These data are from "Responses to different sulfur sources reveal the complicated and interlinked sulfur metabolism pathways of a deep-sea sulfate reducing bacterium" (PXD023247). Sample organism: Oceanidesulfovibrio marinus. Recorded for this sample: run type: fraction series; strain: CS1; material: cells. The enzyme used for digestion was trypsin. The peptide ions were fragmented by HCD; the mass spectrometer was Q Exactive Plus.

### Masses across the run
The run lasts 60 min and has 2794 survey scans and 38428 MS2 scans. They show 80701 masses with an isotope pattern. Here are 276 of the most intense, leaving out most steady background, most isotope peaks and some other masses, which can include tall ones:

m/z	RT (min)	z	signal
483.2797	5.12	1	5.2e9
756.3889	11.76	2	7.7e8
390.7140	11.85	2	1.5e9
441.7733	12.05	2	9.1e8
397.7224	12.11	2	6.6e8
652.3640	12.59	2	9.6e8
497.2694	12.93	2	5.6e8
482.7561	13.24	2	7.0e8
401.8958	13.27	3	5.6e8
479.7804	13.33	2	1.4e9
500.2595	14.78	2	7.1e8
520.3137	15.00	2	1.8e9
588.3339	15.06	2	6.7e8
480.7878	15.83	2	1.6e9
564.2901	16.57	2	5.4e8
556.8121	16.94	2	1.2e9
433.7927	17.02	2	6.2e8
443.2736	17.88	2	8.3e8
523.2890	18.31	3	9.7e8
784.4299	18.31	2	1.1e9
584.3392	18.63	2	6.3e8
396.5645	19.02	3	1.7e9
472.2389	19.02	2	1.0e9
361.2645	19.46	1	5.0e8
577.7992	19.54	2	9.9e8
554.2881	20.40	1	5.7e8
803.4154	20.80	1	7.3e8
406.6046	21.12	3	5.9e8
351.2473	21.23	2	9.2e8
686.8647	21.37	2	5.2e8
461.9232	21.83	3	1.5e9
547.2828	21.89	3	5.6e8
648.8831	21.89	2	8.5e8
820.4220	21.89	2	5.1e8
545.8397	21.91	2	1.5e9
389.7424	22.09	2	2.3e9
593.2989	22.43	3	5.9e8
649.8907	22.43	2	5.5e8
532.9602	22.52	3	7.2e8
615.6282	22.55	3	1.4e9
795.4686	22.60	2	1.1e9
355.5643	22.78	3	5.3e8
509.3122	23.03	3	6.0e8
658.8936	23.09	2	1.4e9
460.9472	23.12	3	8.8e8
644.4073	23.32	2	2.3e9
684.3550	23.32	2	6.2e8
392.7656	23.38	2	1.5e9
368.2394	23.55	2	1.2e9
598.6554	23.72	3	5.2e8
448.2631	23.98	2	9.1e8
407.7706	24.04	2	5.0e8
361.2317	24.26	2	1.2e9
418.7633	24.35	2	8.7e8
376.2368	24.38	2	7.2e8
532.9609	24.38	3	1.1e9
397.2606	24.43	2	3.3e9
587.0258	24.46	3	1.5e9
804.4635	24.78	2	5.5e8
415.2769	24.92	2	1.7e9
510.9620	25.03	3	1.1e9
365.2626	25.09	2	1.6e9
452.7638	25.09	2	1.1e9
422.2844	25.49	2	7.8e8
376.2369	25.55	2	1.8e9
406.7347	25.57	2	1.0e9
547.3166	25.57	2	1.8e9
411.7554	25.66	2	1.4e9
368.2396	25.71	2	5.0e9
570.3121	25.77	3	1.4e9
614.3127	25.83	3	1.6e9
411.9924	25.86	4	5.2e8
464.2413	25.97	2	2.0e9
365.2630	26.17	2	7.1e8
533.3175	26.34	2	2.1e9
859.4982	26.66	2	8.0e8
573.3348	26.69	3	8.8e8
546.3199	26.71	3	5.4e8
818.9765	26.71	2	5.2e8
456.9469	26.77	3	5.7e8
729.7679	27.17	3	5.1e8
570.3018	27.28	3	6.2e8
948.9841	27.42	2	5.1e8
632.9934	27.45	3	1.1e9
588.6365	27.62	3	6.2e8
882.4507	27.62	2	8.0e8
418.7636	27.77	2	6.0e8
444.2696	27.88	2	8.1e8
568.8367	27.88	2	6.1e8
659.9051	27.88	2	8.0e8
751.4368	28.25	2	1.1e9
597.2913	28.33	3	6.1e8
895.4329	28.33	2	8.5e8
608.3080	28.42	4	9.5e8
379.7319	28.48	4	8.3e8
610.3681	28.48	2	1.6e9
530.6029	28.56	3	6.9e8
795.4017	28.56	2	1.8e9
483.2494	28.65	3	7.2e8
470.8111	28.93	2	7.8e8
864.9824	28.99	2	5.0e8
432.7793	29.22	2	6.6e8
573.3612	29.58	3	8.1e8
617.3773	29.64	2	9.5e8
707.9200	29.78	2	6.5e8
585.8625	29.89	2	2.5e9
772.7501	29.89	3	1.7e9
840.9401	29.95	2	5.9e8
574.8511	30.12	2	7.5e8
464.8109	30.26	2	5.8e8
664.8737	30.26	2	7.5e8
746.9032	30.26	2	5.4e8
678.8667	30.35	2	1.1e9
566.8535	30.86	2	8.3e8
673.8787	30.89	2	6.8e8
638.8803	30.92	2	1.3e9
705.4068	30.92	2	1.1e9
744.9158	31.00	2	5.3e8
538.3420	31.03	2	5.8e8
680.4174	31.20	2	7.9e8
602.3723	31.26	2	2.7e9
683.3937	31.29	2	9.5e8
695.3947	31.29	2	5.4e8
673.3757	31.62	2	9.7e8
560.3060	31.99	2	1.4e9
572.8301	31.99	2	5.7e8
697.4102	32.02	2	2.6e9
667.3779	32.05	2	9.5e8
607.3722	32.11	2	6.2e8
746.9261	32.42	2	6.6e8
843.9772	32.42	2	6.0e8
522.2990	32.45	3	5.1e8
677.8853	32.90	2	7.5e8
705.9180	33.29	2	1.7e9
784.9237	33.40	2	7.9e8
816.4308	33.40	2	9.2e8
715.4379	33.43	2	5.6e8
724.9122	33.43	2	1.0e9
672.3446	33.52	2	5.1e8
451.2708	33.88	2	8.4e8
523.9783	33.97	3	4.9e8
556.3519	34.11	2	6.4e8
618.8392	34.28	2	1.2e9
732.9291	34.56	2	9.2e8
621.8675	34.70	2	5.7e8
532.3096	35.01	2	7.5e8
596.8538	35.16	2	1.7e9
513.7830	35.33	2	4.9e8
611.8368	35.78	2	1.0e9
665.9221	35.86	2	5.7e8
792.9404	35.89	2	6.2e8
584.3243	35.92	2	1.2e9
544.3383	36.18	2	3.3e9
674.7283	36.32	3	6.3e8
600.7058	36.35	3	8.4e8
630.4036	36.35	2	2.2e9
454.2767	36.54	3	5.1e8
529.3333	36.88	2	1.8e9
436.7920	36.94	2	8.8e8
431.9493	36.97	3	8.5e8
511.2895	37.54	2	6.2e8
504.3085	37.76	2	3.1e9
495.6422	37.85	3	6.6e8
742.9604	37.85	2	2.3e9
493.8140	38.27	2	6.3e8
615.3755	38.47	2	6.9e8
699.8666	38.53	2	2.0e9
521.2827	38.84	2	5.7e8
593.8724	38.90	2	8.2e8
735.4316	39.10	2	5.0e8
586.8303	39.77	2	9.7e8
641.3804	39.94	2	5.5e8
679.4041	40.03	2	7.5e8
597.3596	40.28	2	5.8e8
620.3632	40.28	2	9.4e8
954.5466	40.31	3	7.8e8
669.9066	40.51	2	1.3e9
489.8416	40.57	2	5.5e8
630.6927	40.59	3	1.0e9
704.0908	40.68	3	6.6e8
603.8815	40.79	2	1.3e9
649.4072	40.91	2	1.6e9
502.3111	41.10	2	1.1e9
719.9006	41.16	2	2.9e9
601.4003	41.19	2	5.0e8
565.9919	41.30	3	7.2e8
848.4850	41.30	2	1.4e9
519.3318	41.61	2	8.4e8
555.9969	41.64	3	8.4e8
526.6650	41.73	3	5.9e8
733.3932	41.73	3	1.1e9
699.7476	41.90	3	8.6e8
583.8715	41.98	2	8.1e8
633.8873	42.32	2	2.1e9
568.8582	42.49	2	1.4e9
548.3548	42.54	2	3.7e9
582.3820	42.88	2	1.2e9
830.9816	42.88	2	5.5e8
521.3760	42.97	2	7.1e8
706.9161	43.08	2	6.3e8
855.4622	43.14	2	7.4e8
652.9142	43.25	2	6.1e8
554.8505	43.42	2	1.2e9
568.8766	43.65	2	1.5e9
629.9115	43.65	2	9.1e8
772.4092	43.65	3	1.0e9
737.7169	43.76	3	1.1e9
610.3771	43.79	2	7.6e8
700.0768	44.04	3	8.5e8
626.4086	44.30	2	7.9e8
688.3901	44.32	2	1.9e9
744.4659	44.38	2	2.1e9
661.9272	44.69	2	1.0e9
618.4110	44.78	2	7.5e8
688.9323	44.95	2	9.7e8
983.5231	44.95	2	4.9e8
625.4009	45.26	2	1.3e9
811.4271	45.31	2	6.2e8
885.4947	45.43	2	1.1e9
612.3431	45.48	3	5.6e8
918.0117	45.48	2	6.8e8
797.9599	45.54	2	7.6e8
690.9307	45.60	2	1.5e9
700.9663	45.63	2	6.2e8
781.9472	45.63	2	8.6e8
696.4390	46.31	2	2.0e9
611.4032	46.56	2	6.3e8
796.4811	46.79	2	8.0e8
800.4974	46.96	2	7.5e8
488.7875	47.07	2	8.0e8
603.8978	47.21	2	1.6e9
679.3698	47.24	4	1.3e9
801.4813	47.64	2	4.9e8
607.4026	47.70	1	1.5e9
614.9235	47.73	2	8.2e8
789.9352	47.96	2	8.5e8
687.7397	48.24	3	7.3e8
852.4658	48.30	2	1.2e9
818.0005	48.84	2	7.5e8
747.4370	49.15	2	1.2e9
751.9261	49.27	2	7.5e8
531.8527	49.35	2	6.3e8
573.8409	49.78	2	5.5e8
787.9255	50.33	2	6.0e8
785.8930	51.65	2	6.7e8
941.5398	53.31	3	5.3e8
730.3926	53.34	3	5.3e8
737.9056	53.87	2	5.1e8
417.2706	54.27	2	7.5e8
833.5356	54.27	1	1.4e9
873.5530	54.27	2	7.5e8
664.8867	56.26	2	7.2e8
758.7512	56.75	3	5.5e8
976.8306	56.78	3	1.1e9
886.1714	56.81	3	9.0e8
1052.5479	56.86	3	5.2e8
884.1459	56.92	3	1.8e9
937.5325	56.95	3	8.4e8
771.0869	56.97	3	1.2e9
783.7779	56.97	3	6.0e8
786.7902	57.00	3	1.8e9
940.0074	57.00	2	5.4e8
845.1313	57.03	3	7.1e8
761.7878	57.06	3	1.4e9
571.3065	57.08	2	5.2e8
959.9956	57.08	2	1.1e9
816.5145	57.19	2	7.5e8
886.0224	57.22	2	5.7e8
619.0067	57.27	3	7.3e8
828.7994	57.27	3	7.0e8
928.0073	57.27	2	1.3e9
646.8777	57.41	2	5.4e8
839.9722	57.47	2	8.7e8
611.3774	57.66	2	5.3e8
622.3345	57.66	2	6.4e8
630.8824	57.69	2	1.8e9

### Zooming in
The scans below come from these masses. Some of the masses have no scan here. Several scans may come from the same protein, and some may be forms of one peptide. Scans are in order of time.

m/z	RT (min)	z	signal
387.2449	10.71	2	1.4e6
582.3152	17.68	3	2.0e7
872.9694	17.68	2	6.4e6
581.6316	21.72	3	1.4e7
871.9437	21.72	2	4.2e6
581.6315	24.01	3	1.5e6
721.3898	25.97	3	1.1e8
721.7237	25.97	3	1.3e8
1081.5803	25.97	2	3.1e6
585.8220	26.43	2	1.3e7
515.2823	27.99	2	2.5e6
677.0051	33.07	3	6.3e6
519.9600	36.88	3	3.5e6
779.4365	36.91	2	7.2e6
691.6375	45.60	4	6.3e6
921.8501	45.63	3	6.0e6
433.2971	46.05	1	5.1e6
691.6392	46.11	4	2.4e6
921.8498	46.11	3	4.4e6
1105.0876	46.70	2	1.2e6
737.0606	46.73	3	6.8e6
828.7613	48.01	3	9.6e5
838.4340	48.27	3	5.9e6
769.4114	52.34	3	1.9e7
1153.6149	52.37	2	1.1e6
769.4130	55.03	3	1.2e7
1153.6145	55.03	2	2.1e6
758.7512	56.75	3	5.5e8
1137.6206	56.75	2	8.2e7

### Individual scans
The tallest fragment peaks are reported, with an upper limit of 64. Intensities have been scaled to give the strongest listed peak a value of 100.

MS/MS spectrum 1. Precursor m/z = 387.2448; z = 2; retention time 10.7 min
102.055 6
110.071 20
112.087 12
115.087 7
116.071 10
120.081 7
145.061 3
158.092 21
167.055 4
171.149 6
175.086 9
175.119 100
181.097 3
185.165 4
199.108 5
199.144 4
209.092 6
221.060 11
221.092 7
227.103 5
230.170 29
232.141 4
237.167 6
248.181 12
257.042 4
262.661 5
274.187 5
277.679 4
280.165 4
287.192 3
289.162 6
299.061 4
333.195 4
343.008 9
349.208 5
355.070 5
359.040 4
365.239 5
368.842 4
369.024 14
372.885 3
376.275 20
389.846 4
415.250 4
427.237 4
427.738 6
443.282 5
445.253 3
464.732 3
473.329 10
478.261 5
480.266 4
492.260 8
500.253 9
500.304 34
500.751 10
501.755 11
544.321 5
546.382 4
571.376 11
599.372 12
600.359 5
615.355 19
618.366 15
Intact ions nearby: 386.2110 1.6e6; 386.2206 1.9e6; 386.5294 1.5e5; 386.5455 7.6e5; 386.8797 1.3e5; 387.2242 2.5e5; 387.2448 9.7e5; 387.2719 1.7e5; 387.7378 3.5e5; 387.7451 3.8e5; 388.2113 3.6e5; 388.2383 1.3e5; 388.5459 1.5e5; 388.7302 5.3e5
Labelled peaks: nothing assigned
Plausible peptides: unassigned

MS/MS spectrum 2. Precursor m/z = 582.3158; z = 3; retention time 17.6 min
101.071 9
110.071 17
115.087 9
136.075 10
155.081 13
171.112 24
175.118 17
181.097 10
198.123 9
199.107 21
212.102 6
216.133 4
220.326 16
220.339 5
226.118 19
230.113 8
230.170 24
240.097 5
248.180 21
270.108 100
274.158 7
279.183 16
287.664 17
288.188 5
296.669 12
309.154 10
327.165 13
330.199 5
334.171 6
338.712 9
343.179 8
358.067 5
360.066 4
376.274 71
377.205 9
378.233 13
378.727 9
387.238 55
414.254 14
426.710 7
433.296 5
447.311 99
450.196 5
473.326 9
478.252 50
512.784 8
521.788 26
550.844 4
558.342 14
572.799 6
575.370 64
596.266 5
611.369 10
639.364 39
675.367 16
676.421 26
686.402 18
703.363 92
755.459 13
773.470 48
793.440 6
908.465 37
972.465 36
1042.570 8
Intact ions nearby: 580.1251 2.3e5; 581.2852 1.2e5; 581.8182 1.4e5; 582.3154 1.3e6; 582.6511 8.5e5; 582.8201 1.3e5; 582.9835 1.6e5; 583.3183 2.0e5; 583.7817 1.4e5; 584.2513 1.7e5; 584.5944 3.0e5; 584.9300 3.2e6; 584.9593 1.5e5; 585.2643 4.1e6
Labelled peaks: 270.108 [int PGD]; 447.311 [y(2)]; 703.363 [b(4)]; 376.274 [y(1)]; 575.370 [y(3)]; 387.238 [y(5)++]; 478.252 [b(2)]; 773.470 [y(5)]; 639.364 [b(4)-CH4SO]; 908.465 [b(7)-CH4SO]; 972.465 [b(7)]; 676.421 [y(4)]; 521.788 [y(8)++]; 230.170 [tag ion]; 171.112 [int TP-CO]; 199.107 [int TP]; 226.118 [int PQ]; 675.367 [a(4)]; 558.342 [y(3)-NH3]; 414.254 [b(2)-CH4SO]; 755.459 [y(5)-H2O]; 327.165 [int TPQ]; 155.081 [int PG]; 378.233 [y(5)-H2O++]; 309.154 [int TPQ-H2O]; 181.097 [int TP-H2O]; 198.123 [int PQ-CO]; 338.712 [y(4)++]; 101.071 [imm Q]; 378.727 [y(5)-NH3++]; 377.205 [b(1)]; 512.784 [y(8)-H2O++]; 230.113 [int TQ]; 1042.570 [y(8)]; 212.102 [int TQ-H2O]; 793.440 [b(6)-CH4SO]; 330.199 [y(4)-NH3++]; 596.266 [int PGDPTQ]; 288.188 [y(3)++]
Plausible peptides: {"[+229.1629]-M[+15.9949]TPQPGDPTQAK[+229.1629]": "almost certain"}
From: Membrane protein insertase YidC (yidC, A0A6P1ZLU5)

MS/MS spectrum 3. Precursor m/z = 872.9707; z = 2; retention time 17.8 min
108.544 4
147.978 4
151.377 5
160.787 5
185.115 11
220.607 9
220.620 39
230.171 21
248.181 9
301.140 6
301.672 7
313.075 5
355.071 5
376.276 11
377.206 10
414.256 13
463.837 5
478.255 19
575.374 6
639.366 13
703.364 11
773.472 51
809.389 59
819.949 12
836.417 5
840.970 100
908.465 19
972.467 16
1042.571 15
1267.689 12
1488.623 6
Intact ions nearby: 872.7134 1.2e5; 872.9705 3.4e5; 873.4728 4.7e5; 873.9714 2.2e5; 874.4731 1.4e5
Same neutral mass as scan 2, at another charge and at about the same time. Shared peaks include scan 2's b(1), b(2), b(4), b(7), y(1), y(3), y(5) and y(8).
Labelled peaks: 840.970 [precursor-CH4SO++]; 773.472 [y(5)]; 230.171 [tag ion]; 478.255 [b(2)]; 908.465 [b(7)-CH4SO]; 972.467 [b(7)]; 1042.571 [y(8)]; 414.256 [b(2)-CH4SO]; 639.366 [b(4)-CH4SO]; 1267.689 [y(10)]; 376.276 [y(1)]; 703.364 [b(4)]; 377.206 [b(1)]; 575.374 [y(3)]
Plausible peptides: {"[+229.1629]-M[+15.9949]TPQPGDPTQAK[+229.1629]": "almost certain"}
From: Membrane protein insertase YidC (yidC, A0A6P1ZLU5)

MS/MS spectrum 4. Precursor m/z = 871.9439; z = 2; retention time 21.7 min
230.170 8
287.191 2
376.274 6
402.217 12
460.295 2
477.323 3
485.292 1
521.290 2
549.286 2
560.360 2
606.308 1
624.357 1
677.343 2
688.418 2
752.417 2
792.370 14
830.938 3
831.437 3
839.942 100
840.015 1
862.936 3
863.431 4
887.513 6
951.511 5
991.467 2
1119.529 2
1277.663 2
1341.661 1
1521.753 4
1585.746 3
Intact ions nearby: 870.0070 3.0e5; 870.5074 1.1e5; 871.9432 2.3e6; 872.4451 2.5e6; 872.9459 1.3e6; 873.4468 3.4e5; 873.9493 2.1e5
Labelled peaks: 839.942 [precursor-CH4SO++]; 792.370 [b(6)]; 402.217 [b(2)]; 230.170 [tag ion]; 376.274 [y(1)]; 887.513 [y(7)-CH4SO]; 951.511 [y(7)]; 863.431 [precursor-NH3++]; 477.323 [y(2)]; 862.936 [precursor-H2O++]; 688.418 [y(5)-CH4SO]; 991.467 [b(8)]; 549.286 [b(3)]; 560.360 [y(3)-CH4SO]; 677.343 [b(5)]; 460.295 [y(2)-NH3]; 752.417 [y(5)]; 1277.663 [y(11)-CH4SO]; 521.290 [a(3)]; 1119.529 [b(10)]; 287.191 [b(1)]; 1341.661 [y(11)]; 606.308 [b(4)]; 624.357 [y(3)]
Plausible peptides: {"[+229.1629]-GDFGADAQGAM[+15.9949]TK[+229.1629]": "almost certain"}
From: Myoglobin (MB, P68082, Equus caballus), a common contaminant

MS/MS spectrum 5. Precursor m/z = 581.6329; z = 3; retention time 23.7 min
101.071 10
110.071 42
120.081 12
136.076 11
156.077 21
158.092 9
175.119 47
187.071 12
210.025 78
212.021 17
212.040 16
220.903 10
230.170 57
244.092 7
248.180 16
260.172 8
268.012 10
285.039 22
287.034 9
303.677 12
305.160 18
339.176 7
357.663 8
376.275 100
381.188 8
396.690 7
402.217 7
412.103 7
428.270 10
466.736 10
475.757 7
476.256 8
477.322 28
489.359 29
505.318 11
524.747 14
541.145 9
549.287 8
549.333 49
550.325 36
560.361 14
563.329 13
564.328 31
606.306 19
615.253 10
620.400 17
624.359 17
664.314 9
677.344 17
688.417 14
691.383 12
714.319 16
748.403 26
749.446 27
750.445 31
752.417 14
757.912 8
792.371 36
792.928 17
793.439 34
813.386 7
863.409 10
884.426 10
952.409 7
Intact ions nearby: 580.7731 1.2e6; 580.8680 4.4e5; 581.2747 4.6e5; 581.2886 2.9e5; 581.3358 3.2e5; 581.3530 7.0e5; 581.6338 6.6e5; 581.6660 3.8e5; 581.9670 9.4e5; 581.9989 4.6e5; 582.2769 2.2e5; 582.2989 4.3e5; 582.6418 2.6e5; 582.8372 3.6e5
The same neutral mass as scan 4, at another charge, but 2 min later. Recurring here: that scan's b(3), b(4), b(5), b(6), y(1), y(2), y(3) and y(5).
Labelled peaks: 376.275 [y(1)]; 230.170 [tag ion]; 792.371 [b(6)]; 477.322 [y(2)]; 606.306 [b(4)]; 677.344 [b(5)]; 624.359 [y(3)]; 560.361 [y(3)-CH4SO]; 688.417 [y(5)-CH4SO]; 752.417 [y(5)]; 303.677 [y(3)-H2O++]; 120.081 [imm F]; 101.071 [imm Q]; 863.409 [b(7)]; 549.287 [b(3)]; 476.256 [y(7)++]; 244.092 [int GAD]; 402.217 [b(2)]
Plausible peptides: {"[+229.1629]-GDFGADAQGAM[+15.9949]TK[+229.1629]": "almost certain"}
From: Myoglobin (MB, P68082, Equus caballus), a common contaminant

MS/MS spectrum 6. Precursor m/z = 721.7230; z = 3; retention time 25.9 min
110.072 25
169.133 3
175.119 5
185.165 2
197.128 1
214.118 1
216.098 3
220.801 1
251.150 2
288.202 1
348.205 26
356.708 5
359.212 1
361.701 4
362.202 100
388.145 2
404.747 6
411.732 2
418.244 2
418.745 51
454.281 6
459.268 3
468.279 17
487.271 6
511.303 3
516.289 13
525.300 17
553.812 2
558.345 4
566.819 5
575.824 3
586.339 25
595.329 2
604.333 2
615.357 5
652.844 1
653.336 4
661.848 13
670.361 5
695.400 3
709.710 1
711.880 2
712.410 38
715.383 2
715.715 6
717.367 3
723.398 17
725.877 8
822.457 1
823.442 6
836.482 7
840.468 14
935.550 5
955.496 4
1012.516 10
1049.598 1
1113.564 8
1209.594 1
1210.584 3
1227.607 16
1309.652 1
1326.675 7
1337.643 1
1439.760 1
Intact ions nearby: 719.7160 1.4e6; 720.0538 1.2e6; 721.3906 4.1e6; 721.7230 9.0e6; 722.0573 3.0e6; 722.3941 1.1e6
Labelled peaks: 362.202 [b(4)++]; 418.745 [b(5)++]; 712.410 [y(7)]; 110.072 [imm H]; 586.339 [b(3)]; 723.398 [b(4)]; 468.279 [b(6)++]; 525.300 [b(7)++]; 1227.607 [y(12)]; 840.468 [y(8)]; 661.848 [b(10)++]; 516.289 [y(5)]; 1012.516 [y(10)]; 725.877 [b(11)++]; 1113.564 [y(11)]; 1326.675 [y(13)]; 836.482 [b(5)]; 823.442 [y(8)-NH3]; 715.715 [precursor-NH3+++]; 487.271 [b(2)]; 935.550 [b(6)]; 566.819 [b(8)-H2O++]; 615.357 [y(6)]; 356.708 [y(7)++]; 175.119 [y(1)]; 955.496 [y(9)]; 653.336 [b(10)-NH3++]; 558.345 [a(3)]; 575.824 [b(8)++]; 1210.584 [y(12)-NH3]; 695.400 [a(4)]; 459.268 [y(4)]; 169.133 [int PV-CO]; 216.098 [int NT]; 717.367 [b(11)-NH3++]; 715.383 [precursor-H2O+++]; 604.333 [b(9)++]; 388.145 [int NTGD]; 251.150 [int HL]; 595.329 [b(9)-H2O++]; 1439.760 [y(14)]; 214.118 [int VN]; 359.212 [b(1)]; 1049.598 [b(7)]; 652.844 [b(10)-H2O++]; 1309.652 [y(13)-NH3]; 197.128 [int PV]; 1209.594 [y(12)-H2O]; 288.202 [y(2)]
Plausible peptides: {"[+229.1629]-EQVHLVNTGDQPVGGNLR via the M+1 peak": "almost certain"}
From: Membrane protein insertase YidC (yidC, A0A6P1ZLU5)

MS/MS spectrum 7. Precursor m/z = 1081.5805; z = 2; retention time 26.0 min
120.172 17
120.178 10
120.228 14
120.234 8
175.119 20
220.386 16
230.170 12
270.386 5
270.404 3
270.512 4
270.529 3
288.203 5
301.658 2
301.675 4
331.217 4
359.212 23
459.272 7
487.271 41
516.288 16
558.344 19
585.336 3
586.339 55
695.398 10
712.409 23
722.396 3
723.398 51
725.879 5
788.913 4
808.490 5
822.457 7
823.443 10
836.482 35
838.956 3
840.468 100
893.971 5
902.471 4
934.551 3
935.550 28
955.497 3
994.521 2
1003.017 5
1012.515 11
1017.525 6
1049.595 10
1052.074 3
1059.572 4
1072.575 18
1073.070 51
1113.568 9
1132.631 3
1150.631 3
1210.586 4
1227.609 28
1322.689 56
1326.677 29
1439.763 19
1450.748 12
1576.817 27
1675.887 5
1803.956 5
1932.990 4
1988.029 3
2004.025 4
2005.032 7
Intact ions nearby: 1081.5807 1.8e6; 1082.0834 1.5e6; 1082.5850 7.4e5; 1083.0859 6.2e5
Labelled peaks: 840.468 [y(8)]; 1322.689 [b(10)]; 586.339 [b(3)]; 723.398 [b(4)]; 1073.070 [precursor-NH3++]; 487.271 [b(2)]; 836.482 [b(5)]; 1326.677 [y(13)]; 1227.609 [y(12)]; 935.550 [b(6)]; 1576.817 [y(15)]; 712.409 [y(7)]; 359.212 [b(1)]; 175.119 [y(1)]; 558.344 [a(3)]; 1439.763 [y(14)]; 1072.575 [precursor-H2O++]; 516.288 [y(5)]; 1450.748 [b(11)]; 230.170 [tag ion]; 1012.515 [y(10)]; 1049.595 [b(7)]; 823.443 [y(8)-NH3]; 1113.568 [y(11)]; 459.272 [y(4)]; 893.971 [y(17)-NH3++]; 1803.956 [y(17)]; 725.879 [b(11)++]; 1675.887 [y(16)]; 288.203 [y(2)]; 808.490 [a(5)]; 331.217 [a(1)]; 902.471 [y(17)++]; 788.913 [y(15)++]; 1210.586 [y(12)-NH3]; 1150.631 [b(8)]; 1132.631 [b(8)-H2O]; 1988.029 [b(17)]; 955.497 [y(9)]; 994.521 [b(17)++]
Plausible peptides: {"[+229.1629]-EQVHLVNTGDQPVGGNLR": "almost certain"}
From: Membrane protein insertase YidC (yidC, A0A6P1ZLU5)

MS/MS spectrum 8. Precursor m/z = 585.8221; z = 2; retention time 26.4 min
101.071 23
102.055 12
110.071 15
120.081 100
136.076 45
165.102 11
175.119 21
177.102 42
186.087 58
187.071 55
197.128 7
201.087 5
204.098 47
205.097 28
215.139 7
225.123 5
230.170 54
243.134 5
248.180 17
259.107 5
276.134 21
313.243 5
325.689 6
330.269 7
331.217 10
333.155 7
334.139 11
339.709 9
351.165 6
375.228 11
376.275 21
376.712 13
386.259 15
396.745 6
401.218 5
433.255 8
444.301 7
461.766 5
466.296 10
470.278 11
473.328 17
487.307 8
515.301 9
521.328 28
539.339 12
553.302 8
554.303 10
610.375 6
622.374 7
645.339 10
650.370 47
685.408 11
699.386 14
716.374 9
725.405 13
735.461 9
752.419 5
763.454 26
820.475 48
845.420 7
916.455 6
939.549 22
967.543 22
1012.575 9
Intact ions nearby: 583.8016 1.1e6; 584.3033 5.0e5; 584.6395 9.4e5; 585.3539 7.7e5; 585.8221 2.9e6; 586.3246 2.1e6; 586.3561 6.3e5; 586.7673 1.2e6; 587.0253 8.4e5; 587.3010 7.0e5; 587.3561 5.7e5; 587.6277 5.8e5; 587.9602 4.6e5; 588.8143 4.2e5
Labelled peaks: 120.081 [imm F]; 186.087 [y(2)-H2O]; 187.071 [y(2)-NH3]; 230.170 [tag ion]; 820.475 [b(5)]; 204.098 [y(2)]; 650.370 [b(3)]; 136.076 [imm Y]; 521.328 [b(2)]; 763.454 [b(4)]; 101.071 [imm Q]; 967.543 [b(6)]; 939.549 [a(6)]; 102.055 [imm E]; 334.139 [y(3)-NH3]; 735.461 [a(4)]; 622.374 [a(3)]; 333.155 [y(3)-H2O]; 351.165 [y(3)]
Plausible peptides: {"YK[+229.1629]ELGFQG": "almost certain"}
From: Myoglobin (MB, P68082, Equus caballus), a common contaminant

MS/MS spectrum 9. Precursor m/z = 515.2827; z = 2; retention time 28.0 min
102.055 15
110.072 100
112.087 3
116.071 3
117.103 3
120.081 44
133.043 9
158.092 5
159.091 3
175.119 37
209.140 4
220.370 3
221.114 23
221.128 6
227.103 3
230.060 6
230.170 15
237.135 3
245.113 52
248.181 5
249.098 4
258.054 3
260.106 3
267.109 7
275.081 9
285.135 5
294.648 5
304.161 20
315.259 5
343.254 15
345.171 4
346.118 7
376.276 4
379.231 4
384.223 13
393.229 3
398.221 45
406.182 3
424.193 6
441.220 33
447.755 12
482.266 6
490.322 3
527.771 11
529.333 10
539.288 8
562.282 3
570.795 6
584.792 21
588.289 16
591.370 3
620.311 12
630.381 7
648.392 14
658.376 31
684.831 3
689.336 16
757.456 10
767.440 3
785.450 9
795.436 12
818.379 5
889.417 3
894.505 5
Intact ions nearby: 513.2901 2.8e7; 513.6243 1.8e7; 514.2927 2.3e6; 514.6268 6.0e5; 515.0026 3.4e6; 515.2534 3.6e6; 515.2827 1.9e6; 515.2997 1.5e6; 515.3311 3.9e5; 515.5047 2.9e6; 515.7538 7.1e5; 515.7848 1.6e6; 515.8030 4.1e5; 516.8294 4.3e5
Labelled peaks: 110.072 [imm H]; 245.113 [y(2)]; 120.081 [imm F]; 343.254 [b(1)]; 102.055 [imm E]; 230.170 [tag ion]; 648.392 [b(4)]; 384.223 [b(5)-H2O++]; 757.456 [a(5)]; 785.450 [b(5)]; 630.381 [b(4)-H2O]; 315.259 [a(1)]; 767.440 [b(5)-H2O]; 393.229 [b(5)++]; 591.370 [b(3)]; 490.322 [b(2)]; 227.103 [y(2)-H2O]
Plausible peptides: {"[+229.1629]-LFTGHPE": "highly likely"}
From: Myoglobin (MB, P68082, Equus caballus), a common contaminant

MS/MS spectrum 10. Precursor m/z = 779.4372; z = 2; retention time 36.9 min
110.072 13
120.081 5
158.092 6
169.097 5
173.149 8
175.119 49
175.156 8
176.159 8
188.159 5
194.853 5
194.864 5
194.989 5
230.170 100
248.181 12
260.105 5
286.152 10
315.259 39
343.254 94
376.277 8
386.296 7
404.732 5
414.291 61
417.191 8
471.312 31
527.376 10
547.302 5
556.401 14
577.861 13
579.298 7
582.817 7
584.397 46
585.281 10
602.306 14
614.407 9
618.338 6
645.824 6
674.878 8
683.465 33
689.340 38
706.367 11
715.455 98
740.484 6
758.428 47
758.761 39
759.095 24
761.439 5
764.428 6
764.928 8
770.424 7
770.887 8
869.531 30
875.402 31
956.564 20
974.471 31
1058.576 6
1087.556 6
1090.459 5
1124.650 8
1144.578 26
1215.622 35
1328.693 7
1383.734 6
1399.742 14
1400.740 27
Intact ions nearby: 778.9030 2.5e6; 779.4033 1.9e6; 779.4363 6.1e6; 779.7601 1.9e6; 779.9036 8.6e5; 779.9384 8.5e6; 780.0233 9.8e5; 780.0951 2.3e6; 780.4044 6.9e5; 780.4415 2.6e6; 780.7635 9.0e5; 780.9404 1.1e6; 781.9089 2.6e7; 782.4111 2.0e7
Labelled peaks: 230.170 [tag ion]; 343.254 [b(1)]; 414.291 [b(2)]; 175.119 [y(1)]; 584.397 [b(4)]; 315.259 [a(1)]; 689.340 [y(6)]; 1215.622 [y(12)]; 683.465 [b(5)]; 875.402 [y(8)]; 974.471 [y(9)]; 471.312 [b(3)]; 869.531 [b(7)]; 1144.578 [y(11)]; 956.564 [b(8)]; 556.401 [a(4)]; 602.306 [y(5)]; 585.281 [y(5)-NH3]; 286.152 [y(2)-NH3]; 417.191 [y(3)-NH3]; 1124.650 [b(10)]; 770.424 [precursor-H2O++]; 386.296 [a(2)]; 1087.556 [y(10)]; 740.484 [b(6)]; 158.092 [y(1)-NH3]; 260.105 [int MQ]; 169.097 [int PA]
Plausible peptides: {"[+229.1629]-LAGIVGESPAMQR": "almost certain"}
From: Sigma-54-dependent Fis family transcriptional regulator (DQK91_17875, A0A6P1ZBT4)

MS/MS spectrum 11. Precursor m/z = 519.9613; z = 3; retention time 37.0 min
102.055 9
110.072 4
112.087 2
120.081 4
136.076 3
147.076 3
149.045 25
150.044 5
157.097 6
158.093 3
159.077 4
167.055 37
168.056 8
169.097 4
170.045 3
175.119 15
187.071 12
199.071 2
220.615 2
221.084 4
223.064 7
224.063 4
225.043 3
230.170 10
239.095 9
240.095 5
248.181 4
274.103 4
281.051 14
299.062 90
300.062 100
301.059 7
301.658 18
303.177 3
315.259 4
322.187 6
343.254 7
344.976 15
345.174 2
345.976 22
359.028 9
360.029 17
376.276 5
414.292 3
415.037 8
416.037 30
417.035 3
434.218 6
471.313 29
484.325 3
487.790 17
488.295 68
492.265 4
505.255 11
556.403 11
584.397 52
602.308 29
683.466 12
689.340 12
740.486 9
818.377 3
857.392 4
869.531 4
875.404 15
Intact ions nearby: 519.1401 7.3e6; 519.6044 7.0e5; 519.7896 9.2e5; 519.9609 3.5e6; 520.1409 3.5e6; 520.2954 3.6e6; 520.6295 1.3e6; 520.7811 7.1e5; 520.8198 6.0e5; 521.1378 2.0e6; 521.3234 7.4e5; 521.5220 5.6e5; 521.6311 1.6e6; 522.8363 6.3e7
Same neutral mass as scan 10, at another charge and at about the same time. The peaks in common include that scan's b(4), b(5), b(6), b(7), y(1), y(5), y(6) and y(8).
Labelled peaks: 584.397 [b(4)]; 602.308 [y(5)]; 471.313 [b(3)]; 301.658 [y(5)++]; 175.119 [y(1)]; 875.404 [y(8)]; 683.466 [b(5)]; 689.340 [y(6)]; 556.403 [a(4)]; 505.255 [y(4)]; 230.170 [tag ion]; 740.486 [b(6)]; 102.055 [imm E]; 343.254 [b(1)]; 434.218 [y(3)]; 869.531 [b(7)]; 315.259 [a(1)]; 857.392 [y(8)-H2O]; 274.103 [int GES]; 158.093 [y(1)-NH3]; 414.292 [b(2)]; 818.377 [y(7)]; 303.177 [y(2)]; 345.174 [y(6)++]; 112.087 [imm R-NH3]
Plausible peptides: {"[+229.1629]-LAGIVGESPAMQR": "almost certain"}
From: Sigma-54-dependent Fis family transcriptional regulator (DQK91_17875, A0A6P1ZBT4)

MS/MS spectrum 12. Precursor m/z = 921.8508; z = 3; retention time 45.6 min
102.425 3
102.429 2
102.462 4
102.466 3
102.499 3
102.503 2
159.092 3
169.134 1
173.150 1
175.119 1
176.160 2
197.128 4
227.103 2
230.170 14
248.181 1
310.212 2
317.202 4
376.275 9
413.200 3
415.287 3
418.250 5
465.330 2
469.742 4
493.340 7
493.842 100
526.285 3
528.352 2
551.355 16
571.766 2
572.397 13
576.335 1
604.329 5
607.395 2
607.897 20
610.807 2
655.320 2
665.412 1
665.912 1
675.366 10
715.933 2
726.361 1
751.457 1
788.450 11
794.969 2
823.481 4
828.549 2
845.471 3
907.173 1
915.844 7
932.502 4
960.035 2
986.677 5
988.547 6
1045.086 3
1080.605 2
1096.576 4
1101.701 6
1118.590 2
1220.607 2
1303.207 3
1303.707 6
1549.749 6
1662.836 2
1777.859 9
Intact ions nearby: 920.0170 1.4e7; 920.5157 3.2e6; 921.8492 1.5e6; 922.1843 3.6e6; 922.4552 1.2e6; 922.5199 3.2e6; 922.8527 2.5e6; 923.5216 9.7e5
Labelled peaks: 493.842 [y(5)++]; 607.897 [y(7)++]; 551.355 [y(6)++]; 230.170 [tag ion]; 572.397 [y(3)]; 788.450 [b(5)]; 675.366 [b(4)]; 1777.859 [b(15)]; 376.275 [y(1)]; 915.844 [precursor-H2O+++]; 1101.701 [y(6)]; 988.547 [y(15)++]; 1549.749 [b(13)]; 986.677 [y(5)]; 604.329 [b(3)]; 418.250 [b(2)]; 932.502 [b(7)]; 197.128 [int PV]; 317.202 [b(1)]; 1096.576 [b(17)++]; 823.481 [y(12)++]; 159.092 [imm W]; 1045.086 [y(16)++]; 845.471 [b(6)]; 415.287 [int GK[+229.1629]]; 1080.605 [y(17)++]; 960.035 [y(14)++]; 465.330 [y(4)++]; 1118.590 [b(8)]; 715.933 [y(9)++]; 1662.836 [b(14)]; 794.969 [y(11)++]; 665.912 [y(8)++ M+1]; 576.335 [a(3)]; 169.134 [int PV-CO]; 665.412 [y(8)++]; 751.457 [y(10)++]
Plausible peptides: {"[+229.1629]-STWAIGSWGSATDIN[+0.9840]GK[+229.1629]PVK[+229.1629]": "almost certain"}
From: Membrane protein insertase YidC (yidC, A0A6P1ZLU5)

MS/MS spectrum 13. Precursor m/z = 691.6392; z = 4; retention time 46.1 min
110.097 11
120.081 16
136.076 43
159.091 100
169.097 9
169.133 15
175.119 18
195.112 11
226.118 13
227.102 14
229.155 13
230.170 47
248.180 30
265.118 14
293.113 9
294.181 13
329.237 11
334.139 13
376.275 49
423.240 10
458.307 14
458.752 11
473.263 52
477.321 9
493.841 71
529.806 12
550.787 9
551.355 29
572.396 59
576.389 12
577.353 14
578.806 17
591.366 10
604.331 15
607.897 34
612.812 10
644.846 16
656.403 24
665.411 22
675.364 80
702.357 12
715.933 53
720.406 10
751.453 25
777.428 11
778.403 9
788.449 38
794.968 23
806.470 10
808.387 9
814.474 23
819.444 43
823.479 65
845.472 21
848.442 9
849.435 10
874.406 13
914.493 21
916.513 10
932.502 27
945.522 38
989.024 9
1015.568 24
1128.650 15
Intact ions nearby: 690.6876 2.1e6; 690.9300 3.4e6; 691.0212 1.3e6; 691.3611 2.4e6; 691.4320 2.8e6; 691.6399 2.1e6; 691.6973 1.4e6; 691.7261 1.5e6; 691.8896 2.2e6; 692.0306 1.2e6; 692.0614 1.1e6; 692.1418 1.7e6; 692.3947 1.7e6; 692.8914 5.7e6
The same neutral mass as scan 12, in a different charge state. Shared peaks include scan 12's y(5)++, y(6)++, y(7)++, y(8)++, y(9)++, y(10)++, y(11)++ and y(12)++.
Labelled peaks: 159.091 [imm W]; 675.364 [b(4)]; 493.841 [y(5)++]; 823.479 [y(12)++]; 572.396 [y(3)]; 715.933 [y(9)++]; 376.275 [y(1)]; 230.170 [tag ion]; 788.449 [b(5)]; 607.897 [y(7)++]; 551.355 [y(6)++]; 932.502 [b(7)]; 751.453 [y(10)++]; 656.403 [y(8)-H2O++]; 814.474 [y(12)-H2O++]; 794.968 [y(11)++]; 665.411 [y(8)++]; 914.493 [b(7)-H2O]; 845.472 [b(6)]; 604.331 [b(3)]; 916.513 [y(13)++]
Plausible peptides: {"[+229.1629]-STWAIGSWGSATDIN[+0.9840]GK[+229.1629]PVK[+229.1629]": "almost certain"}
From: Membrane protein insertase YidC (yidC, A0A6P1ZLU5)

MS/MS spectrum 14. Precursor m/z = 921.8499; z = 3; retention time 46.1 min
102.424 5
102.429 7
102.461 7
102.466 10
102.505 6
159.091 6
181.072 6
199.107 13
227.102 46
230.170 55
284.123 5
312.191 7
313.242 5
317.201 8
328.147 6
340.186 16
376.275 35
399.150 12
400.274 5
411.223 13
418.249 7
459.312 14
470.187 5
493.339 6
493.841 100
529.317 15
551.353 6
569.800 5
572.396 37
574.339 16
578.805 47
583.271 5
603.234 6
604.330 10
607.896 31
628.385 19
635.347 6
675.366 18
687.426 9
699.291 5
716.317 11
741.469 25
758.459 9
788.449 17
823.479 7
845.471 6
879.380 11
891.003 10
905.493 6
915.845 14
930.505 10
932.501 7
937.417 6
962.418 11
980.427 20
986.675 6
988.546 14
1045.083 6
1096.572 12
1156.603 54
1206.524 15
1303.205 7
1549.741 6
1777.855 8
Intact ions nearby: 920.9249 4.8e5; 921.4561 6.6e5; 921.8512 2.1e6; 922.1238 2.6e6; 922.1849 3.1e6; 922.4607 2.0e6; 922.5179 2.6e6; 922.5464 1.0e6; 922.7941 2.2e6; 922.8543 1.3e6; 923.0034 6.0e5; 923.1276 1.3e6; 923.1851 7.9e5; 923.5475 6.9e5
Same neutral mass as scan 13, in a different charge state and at about the same time. Recurring here: that scan's b(6), b(7), y(1), y(3), y(5)++, y(6)++, y(7)++ and y(12)++.
Labelled peaks: 493.841 [y(5)++]; 230.170 [tag ion]; 572.396 [y(3)]; 376.275 [y(1)]; 607.896 [y(7)++]; 675.366 [b(4)]; 788.449 [b(5)]; 988.546 [y(15)++]; 915.845 [precursor-H2O+++]; 1096.572 [b(17)++]; 604.330 [b(3)]; 1777.855 [b(15)]; 317.201 [b(1)]; 932.501 [b(7)]; 418.249 [b(2)]; 823.479 [y(12)++]; 551.353 [y(6)++]; 986.675 [y(5)]; 1549.741 [b(13)]; 845.471 [b(6)]; 1045.083 [y(16)++]; 159.091 [imm W]
Plausible peptides: {"[+229.1629]-STWAIGSWGSATDIN[+0.9840]GK[+229.1629]PVK[+229.1629]": "almost certain"}
From: Membrane protein insertase YidC (yidC, A0A6P1ZLU5)

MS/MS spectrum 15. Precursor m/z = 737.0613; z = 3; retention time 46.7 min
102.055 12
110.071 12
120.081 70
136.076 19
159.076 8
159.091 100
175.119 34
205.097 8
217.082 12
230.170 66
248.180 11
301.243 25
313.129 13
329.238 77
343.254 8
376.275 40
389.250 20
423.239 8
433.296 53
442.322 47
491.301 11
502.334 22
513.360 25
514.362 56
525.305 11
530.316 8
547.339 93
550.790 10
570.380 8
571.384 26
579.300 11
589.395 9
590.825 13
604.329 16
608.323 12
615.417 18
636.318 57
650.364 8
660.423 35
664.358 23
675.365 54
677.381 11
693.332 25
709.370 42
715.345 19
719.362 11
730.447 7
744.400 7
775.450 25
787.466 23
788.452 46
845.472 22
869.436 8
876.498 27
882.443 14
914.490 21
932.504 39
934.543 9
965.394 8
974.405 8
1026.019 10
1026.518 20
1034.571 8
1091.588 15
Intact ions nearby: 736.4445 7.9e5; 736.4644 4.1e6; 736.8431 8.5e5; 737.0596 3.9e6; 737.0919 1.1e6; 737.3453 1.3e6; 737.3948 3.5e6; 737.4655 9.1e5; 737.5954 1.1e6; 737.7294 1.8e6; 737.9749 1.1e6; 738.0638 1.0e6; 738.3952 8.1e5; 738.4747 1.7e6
Relative to scan 13, the neutral mass is about 554.37 Da lighter. Shared peaks include that scan's b(3), b(4), b(5), b(6), b(7) and y(1).
Labelled peaks: 159.091 [imm W]; 547.339 [y(3)]; 230.170 [tag ion]; 675.365 [b(4)]; 433.296 [y(2)]; 788.452 [b(5)]; 376.275 [y(1)]; 932.504 [b(7)]; 660.423 [y(4)]; 876.498 [y(6)]; 775.450 [y(5)]; 845.472 [b(6)]; 914.490 [b(7)-H2O]; 604.329 [b(3)]; 1091.588 [y(9)]; 530.316 [y(3)-NH3]; 1034.571 [y(8)]
Plausible peptides: {"[+229.1629]-STWAIGSWGSATDINGK[+229.1629]": "almost certain"}
From: Membrane protein insertase YidC (yidC, A0A6P1ZLU5)

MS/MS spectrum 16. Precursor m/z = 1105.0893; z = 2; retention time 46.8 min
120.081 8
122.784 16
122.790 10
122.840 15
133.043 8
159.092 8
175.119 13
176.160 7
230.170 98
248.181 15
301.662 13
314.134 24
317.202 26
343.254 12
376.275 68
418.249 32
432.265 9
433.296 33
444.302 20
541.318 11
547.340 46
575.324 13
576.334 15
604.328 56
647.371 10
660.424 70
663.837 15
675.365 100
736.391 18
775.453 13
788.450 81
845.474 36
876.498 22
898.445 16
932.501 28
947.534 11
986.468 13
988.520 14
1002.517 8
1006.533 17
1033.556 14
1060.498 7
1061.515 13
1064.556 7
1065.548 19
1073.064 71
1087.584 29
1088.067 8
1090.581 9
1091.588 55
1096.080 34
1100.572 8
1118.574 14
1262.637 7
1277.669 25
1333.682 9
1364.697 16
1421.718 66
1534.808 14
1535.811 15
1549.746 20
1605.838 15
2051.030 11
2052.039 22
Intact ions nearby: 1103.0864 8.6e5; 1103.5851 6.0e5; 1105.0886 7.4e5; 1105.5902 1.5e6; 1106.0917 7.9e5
The same neutral mass as scan 15, in a different charge state and at about the same time. The peaks in common include scan 15's b(7), y(1), y(2), y(3), y(4), y(5), y(6) and y(9).
Labelled peaks: 675.365 [b(4)]; 230.170 [tag ion]; 788.450 [b(5)]; 660.424 [y(4)]; 376.275 [y(1)]; 1421.718 [y(12)]; 604.328 [b(3)]; 1091.588 [y(9)]; 547.340 [y(3)]; 845.474 [b(6)]; 1096.080 [precursor-H2O++]; 433.296 [y(2)]; 418.249 [b(2)]; 932.501 [b(7)]; 317.202 [b(1)]; 1277.669 [y(10)]; 876.498 [y(6)]; 1549.746 [b(13)]; 1364.697 [y(11)]; 1535.811 [y(13) M+1]; 1605.838 [y(14)]; 576.334 [a(3)]; 1118.574 [b(8)]; 1534.808 [y(13)]; 775.453 [y(5)]; 947.534 [y(7)]; 647.371 [a(4)]; 1090.581 [a(8)]; 1333.682 [b(11)]; 159.092 [imm W]; 1100.572 [b(8)-H2O]; 1262.637 [b(10)]
Plausible peptides: {"[+229.1629]-STWAIGSWGSATDINGK[+229.1629]": "almost certain"}
From: Membrane protein insertase YidC (yidC, A0A6P1ZLU5)

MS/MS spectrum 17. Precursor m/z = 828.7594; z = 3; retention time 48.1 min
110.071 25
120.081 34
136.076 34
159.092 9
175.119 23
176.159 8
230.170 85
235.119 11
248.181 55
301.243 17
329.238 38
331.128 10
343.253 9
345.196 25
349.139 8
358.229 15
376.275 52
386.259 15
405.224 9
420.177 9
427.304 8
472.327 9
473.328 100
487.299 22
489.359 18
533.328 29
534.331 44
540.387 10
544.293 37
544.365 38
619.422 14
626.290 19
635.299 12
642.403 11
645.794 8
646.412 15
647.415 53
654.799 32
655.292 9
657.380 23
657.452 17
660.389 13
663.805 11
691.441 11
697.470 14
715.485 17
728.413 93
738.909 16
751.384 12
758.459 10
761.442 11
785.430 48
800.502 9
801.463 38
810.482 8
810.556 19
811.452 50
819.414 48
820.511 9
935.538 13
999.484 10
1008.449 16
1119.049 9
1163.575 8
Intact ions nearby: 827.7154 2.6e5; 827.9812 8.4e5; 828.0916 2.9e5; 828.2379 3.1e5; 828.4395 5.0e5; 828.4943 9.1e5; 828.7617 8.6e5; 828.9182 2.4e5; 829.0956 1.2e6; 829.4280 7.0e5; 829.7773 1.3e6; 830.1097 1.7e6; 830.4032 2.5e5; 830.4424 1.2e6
Labelled peaks: nothing assigned
Plausible peptides: unassigned

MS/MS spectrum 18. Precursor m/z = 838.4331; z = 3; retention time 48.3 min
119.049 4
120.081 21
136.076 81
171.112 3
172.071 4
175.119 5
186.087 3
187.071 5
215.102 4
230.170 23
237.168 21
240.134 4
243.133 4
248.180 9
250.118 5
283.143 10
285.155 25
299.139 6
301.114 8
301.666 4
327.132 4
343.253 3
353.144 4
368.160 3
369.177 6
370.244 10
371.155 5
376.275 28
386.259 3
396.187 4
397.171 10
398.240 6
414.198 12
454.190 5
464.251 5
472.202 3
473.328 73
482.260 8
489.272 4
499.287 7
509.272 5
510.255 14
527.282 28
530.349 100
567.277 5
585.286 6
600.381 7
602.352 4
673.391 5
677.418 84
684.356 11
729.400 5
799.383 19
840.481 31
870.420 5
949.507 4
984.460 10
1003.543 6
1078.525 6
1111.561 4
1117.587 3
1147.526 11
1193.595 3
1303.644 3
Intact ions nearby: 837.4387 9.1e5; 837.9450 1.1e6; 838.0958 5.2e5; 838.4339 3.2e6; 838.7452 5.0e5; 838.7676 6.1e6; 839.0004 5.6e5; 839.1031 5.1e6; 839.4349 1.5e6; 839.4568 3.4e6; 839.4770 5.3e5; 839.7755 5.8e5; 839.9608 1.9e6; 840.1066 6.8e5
Labelled peaks: 530.349 [y(3)]; 677.418 [y(4)]; 136.076 [imm Y]; 473.328 [y(2)]; 840.481 [y(5)]; 376.275 [y(1)]; 527.282 [b(5)]; 285.155 [b(3)]; 230.170 [tag ion]; 120.081 [imm F]; 237.168 [y(2)++]; 510.255 [b(5)-NH3]; 414.198 [int GNLE]; 370.244 [a(4)]; 301.114 [int DAN]; 499.287 [a(5)]; 1003.543 [y(6)]; 585.286 [int PGSETL]; 299.139 [int YY-CO]; 398.240 [b(4)]; 509.272 [b(5)-H2O]; 371.155 [int EPGS]; 187.071 [int DA]; 327.132 [int YY]; 1111.561 [b(11)]; 243.133 [int LE]; 172.071 [int GN]; 215.102 [int VD]; 1193.595 [b(12)-NH3]; 1117.587 [y(7)]; 368.160 [int YFG]; 472.202 [int PGSET]; 186.087 [int AN]; 1303.644 [y(9)]; 171.112 [b(2)]
Plausible peptides: {"LGNLEPGSETLVDANYYFGPK[+229.1629]": "almost certain"}
From: Membrane protein insertase YidC (yidC, A0A6P1ZLU5)

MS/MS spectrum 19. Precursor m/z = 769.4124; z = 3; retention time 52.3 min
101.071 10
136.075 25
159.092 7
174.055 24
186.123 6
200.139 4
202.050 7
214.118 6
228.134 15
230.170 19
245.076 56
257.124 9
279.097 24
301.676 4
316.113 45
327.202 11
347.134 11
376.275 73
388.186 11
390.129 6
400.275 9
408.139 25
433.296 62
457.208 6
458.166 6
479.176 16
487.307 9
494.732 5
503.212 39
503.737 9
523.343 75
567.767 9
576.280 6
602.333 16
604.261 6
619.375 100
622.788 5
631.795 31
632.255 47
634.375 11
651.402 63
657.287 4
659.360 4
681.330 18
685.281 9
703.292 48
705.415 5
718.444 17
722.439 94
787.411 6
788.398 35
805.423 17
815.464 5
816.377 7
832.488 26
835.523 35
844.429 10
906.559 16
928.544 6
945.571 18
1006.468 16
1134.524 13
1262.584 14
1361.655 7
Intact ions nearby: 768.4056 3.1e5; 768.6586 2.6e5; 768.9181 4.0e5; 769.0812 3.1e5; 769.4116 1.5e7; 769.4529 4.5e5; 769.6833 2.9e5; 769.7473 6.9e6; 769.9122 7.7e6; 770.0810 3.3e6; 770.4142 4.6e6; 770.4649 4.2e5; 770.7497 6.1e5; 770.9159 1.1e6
Labelled peaks: 619.375 [y(3)]; 376.275 [y(1)]; 433.296 [y(2)]; 788.398 [b(6)]; 832.488 [y(5)]; 230.170 [tag ion]; 945.571 [y(6)]; 718.444 [y(4)]; 1006.468 [b(7)]; 602.333 [b(4)]; 1262.584 [b(9)]; 1134.524 [b(8)]; 327.202 [int VLN]; 101.071 [imm Q]; 844.429 [y(12)-NH3++]; 400.275 [b(2)]; 487.307 [b(3)]; 1361.655 [b(10)]; 159.092 [imm W]; 928.544 [y(6)-NH3]; 815.464 [y(5)-NH3]; 659.360 [b(5)]; 301.676 [y(3)-NH3++]
Plausible peptides: {"[+229.1629]-GLSDGEW[+31.9898]QQVLNVWGK[+229.1629]": "highly likely"}
From: Myoglobin (MB, P68082, Equus caballus), a common contaminant

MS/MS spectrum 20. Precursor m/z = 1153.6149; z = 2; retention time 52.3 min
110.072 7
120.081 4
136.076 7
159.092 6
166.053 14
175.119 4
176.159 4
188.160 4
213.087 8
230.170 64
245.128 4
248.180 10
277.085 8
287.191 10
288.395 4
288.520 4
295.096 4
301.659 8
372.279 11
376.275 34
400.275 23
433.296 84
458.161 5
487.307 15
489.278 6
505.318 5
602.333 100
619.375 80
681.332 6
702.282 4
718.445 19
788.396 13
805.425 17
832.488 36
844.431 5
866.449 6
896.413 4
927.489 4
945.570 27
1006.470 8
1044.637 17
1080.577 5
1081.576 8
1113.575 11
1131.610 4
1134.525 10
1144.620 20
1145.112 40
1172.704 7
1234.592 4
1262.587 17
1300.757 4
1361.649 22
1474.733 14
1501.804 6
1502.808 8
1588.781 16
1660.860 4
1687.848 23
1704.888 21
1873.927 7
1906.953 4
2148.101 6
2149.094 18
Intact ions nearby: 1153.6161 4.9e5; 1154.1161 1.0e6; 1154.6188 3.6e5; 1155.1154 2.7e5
The same neutral mass as scan 19, in a different charge state and at about the same time. Shared peaks include scan 19's b(9), b(10), y(1), y(2), y(3), y(4), y(5) and y(6).
Labelled peaks: 602.333 [b(4)]; 433.296 [y(2)]; 619.375 [y(3)]; 230.170 [tag ion]; 832.488 [y(5)]; 376.275 [y(1)]; 945.570 [y(6)]; 400.275 [b(2)]; 1687.848 [b(13)]; 1361.649 [b(10)]; 1704.888 [y(12)]; 718.445 [y(4)]; 1044.637 [y(7)]; 1262.587 [b(9)]; 1588.781 [b(12)]; 487.307 [b(3)]; 1474.733 [b(11)]; 788.396 [b(6)]; 372.279 [a(2)]; 1134.525 [b(8)]; 287.191 [b(1)]; 1502.808 [y(10)-NH3 M+1]; 1006.470 [b(7)]; 1172.704 [y(8)]; 1873.927 [b(14)]; 1501.804 [y(10)-NH3]; 159.092 [imm W]; 844.431 [y(12)-NH3++]; 1906.953 [y(14)]; 1234.592 [a(9)]; 1300.757 [y(9)]
Plausible peptides: {"[+229.1629]-GLSDGEW[+31.9898]QQVLNVWGK[+229.1629]": "highly likely"}
From: Myoglobin (MB, P68082, Equus caballus), a common contaminant

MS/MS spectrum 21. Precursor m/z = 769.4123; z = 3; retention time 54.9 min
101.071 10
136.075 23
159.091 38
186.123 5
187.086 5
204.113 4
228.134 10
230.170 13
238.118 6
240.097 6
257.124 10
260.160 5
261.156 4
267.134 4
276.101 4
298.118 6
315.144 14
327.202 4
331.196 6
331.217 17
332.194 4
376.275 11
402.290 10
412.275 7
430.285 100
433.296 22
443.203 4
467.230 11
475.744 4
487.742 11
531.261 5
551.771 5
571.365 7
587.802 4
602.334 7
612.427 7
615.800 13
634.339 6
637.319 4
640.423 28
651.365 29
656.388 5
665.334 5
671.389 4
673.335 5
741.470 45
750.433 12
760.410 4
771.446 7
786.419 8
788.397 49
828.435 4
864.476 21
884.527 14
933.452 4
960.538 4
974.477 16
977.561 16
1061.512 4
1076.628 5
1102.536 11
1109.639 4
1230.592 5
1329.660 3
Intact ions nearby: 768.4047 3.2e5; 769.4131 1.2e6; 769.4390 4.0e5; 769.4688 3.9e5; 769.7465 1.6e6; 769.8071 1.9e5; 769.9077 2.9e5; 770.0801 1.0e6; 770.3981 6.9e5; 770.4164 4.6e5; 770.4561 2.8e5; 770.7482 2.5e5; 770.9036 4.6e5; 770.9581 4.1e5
Same neutral mass as scan 20, at another charge, but 3 min later. A modification may sit on another residue here, which would move the fragments between the two sites. Shared peaks include scan 20's b(4), b(6), y(1) and y(2).
Labelled peaks: 788.397 [b(6)]; 159.091 [imm W]; 651.365 [y(3)]; 433.296 [y(2)]; 864.476 [y(5)]; 974.477 [b(7)]; 977.561 [y(6)]; 230.170 [tag ion]; 750.433 [y(4)]; 1102.536 [b(8)]; 376.275 [y(1)]; 101.071 [imm Q]; 602.334 [b(4)]; 634.339 [y(3)-NH3]; 1230.592 [b(9)]; 1076.628 [y(7)]; 960.538 [y(6)-NH3]; 327.202 [int VLN]; 443.203 [int WQQ]; 1329.660 [b(10)]
Plausible peptides: {"[+229.1629]-GLSDGEWQQVLNVW[+31.9898]GK[+229.1629]": "highly likely"}
From: Myoglobin (MB, P68082, Equus caballus), a common contaminant

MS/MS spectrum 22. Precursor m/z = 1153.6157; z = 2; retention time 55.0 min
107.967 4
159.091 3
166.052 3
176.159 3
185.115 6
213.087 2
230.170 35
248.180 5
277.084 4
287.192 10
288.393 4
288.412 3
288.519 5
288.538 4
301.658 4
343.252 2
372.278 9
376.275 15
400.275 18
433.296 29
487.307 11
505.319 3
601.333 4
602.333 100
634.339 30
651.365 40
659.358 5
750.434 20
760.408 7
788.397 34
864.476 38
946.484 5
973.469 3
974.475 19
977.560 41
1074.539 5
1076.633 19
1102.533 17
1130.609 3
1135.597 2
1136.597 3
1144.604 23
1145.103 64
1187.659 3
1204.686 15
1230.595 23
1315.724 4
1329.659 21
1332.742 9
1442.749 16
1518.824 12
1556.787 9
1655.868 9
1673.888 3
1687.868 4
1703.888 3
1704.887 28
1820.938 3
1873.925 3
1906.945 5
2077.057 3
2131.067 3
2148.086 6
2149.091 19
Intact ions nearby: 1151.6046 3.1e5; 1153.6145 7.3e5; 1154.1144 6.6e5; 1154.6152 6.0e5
The same neutral mass as scan 19, in a different charge state, but 3 min later. A modification may sit on another residue here, which would move the fragments between the two sites. Shared peaks include that scan's b(2), b(3), b(4), b(5), b(6), y(1) and y(2).
Labelled peaks: 602.333 [b(4)]; 1145.103 [precursor-NH3++]; 977.560 [y(6)]; 651.365 [y(3)]; 864.476 [y(5)]; 230.170 [tag ion]; 788.397 [b(6)]; 634.339 [y(3)-NH3]; 433.296 [y(2)]; 1704.887 [y(12)]; 1144.604 [precursor-H2O++]; 1230.595 [b(9)]; 1329.659 [b(10)]; 750.434 [y(4)]; 974.475 [b(7)]; 1076.633 [y(7)]; 400.275 [b(2)]; 1102.533 [b(8)]; 1442.749 [b(11)]; 1204.686 [y(8)]; 376.275 [y(1)]; 1518.824 [y(10)]; 487.307 [b(3)]; 287.192 [b(1)]; 1655.868 [b(13)]; 1556.787 [b(12)]; 1332.742 [y(9)]; 372.278 [a(2)]; 760.408 [a(6)]; 659.358 [b(5)]; 1074.539 [a(8)]; 946.484 [a(7)]; 1906.945 [y(14)]; 1687.868 [y(12)-NH3]; 1315.724 [y(9)-NH3]; 1873.925 [b(14)]; 1187.659 [y(8)-NH3]; 159.091 [imm W]
Plausible peptides: {"[+229.1629]-GLSDGEWQQVLNVW[+31.9898]GK[+229.1629]": "highly likely"}
From: Myoglobin (MB, P68082, Equus caballus), a common contaminant

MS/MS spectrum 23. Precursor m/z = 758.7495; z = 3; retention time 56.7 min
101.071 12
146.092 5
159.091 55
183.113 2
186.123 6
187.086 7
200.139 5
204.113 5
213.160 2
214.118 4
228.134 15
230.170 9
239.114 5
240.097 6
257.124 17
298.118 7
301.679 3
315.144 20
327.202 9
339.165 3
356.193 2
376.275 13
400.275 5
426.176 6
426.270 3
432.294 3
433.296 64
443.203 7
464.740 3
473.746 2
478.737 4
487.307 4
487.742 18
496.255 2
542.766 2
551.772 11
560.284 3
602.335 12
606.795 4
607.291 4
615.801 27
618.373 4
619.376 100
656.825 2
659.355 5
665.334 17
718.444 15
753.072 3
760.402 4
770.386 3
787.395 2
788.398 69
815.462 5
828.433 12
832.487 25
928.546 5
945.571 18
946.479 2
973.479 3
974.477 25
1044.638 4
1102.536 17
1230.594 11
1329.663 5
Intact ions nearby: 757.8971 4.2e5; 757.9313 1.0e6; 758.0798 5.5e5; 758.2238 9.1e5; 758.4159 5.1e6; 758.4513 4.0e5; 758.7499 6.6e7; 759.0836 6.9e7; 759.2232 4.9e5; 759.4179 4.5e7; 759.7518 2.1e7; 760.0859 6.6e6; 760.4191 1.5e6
Against scan 21, the neutral mass is about 31.99 Da lighter. The peaks in common include that scan's b(4), b(6), b(7), b(8), b(9), b(10), y(1) and y(2). Moved by the same mass: scan 21's y(3) to 619.376, y(4) to 718.444, y(5) to 832.487, y(6) to 945.571, y(7) to 1044.638.
Labelled peaks: 619.376 [y(3)]; 788.398 [b(6)]; 433.296 [y(2)]; 159.091 [imm W]; 974.477 [b(7)]; 832.487 [y(5)]; 315.144 [int WQ]; 945.571 [y(6)]; 1102.536 [b(8)]; 257.124 [int QQ]; 718.444 [y(4)]; 228.134 [int QV]; 376.275 [y(1)]; 828.433 [y(12)-NH3++]; 101.071 [imm Q]; 602.335 [b(4)]; 1230.594 [b(9)]; 327.202 [int VLN]; 230.170 [tag ion]; 443.203 [int WQQ]; 186.123 [int NV-CO]; 1329.663 [b(10)]; 928.546 [y(6)-NH3]; 200.139 [int QV-CO]; 400.275 [b(2)]; 659.355 [b(5)]; 815.462 [y(5)-NH3]; 214.118 [int NV]; 1044.638 [y(7)]; 487.307 [b(3)]; 760.402 [a(6)]; 753.072 [precursor-NH3+++]; 770.386 [b(6)-H2O]; 301.679 [y(3)-NH3++]; 426.270 [int VLNV]; 213.160 [int VL]; 356.193 [int QQV]; 946.479 [a(7)]
Plausible peptides: {"[+229.1629]-GLSDGEWQQVLNVWGK[+229.1629]": "almost certain"}
From: Myoglobin (MB, P68082, Equus caballus), a common contaminant

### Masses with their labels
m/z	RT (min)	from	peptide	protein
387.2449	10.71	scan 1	not assigned	-
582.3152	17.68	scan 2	[+229.1629]-M[+15.9949]TPQPGDPTQAK[+229.1629]	yidC
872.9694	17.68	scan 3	[+229.1629]-M[+15.9949]TPQPGDPTQAK[+229.1629]	yidC
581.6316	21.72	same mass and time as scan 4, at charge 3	[+229.1629]-GDFGADAQGAM[+15.9949]TK[+229.1629]	MB of Equus caballus, a contaminant
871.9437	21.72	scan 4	[+229.1629]-GDFGADAQGAM[+15.9949]TK[+229.1629]	MB of Equus caballus, a contaminant
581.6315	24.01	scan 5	[+229.1629]-GDFGADAQGAM[+15.9949]TK[+229.1629]	MB of Equus caballus, a contaminant
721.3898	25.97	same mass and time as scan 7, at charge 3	[+229.1629]-EQVHLVNTGDQPVGGNLR	yidC
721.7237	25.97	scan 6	[+229.1629]-EQVHLVNTGDQPVGGNLR via the M+1 peak	yidC
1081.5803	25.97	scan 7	[+229.1629]-EQVHLVNTGDQPVGGNLR	yidC
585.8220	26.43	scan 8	YK[+229.1629]ELGFQG	MB of Equus caballus, a contaminant
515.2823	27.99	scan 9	[+229.1629]-LFTGHPE	MB of Equus caballus, a contaminant
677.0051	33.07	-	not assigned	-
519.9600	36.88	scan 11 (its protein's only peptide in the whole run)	[+229.1629]-LAGIVGESPAMQR	Sigma-54-dependent Fis family transcriptional regulator (A0A6P1ZBT4) (rests on one peptide)
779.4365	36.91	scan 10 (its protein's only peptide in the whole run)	[+229.1629]-LAGIVGESPAMQR	Sigma-54-dependent Fis family transcriptional regulator (A0A6P1ZBT4) (rests on one peptide)
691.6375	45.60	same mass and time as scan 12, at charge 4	[+229.1629]-STWAIGSWGSATDIN[+0.9840]GK[+229.1629]PVK[+229.1629]	yidC
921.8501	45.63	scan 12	[+229.1629]-STWAIGSWGSATDIN[+0.9840]GK[+229.1629]PVK[+229.1629]	yidC
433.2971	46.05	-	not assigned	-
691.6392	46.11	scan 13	[+229.1629]-STWAIGSWGSATDIN[+0.9840]GK[+229.1629]PVK[+229.1629]	yidC
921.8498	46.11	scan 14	[+229.1629]-STWAIGSWGSATDIN[+0.9840]GK[+229.1629]PVK[+229.1629]	yidC
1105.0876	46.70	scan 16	[+229.1629]-STWAIGSWGSATDINGK[+229.1629]	yidC
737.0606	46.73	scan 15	[+229.1629]-STWAIGSWGSATDINGK[+229.1629]	yidC
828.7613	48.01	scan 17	not assigned	-
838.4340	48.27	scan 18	LGNLEPGSETLVDANYYFGPK[+229.1629]	yidC
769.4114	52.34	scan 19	[+229.1629]-GLSDGEW[+31.9898]QQVLNVWGK[+229.1629]	MB of Equus caballus, a contaminant
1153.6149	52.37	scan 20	[+229.1629]-GLSDGEW[+31.9898]QQVLNVWGK[+229.1629]	MB of Equus caballus, a contaminant
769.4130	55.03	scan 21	[+229.1629]-GLSDGEWQQVLNVW[+31.9898]GK[+229.1629]	MB of Equus caballus, a contaminant
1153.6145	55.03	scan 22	[+229.1629]-GLSDGEWQQVLNVW[+31.9898]GK[+229.1629]	MB of Equus caballus, a contaminant
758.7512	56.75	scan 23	[+229.1629]-GLSDGEWQQVLNVWGK[+229.1629]	MB of Equus caballus, a contaminant
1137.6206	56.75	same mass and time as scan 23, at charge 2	[+229.1629]-GLSDGEWQQVLNVWGK[+229.1629]	MB of Equus caballus, a contaminant

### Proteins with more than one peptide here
- Scans 2, 3, 6, 7, 12, 13, 14, 15, 16 and 18: 5 peptides of Membrane protein insertase YidC (yidC, A0A6P1ZLU5). These scans cover residues 132-151, 189-206, 299-319 and 496-507 of its 549 residues.
- Scans 4, 5, 8, 9, 19, 20, 21, 22 and 23: 4 peptides of Myoglobin (MB, P68082, Equus caballus), a common contaminant. These scans cover residues 2-17, 33-39, 122-134 and 147-154 of its 154 residues.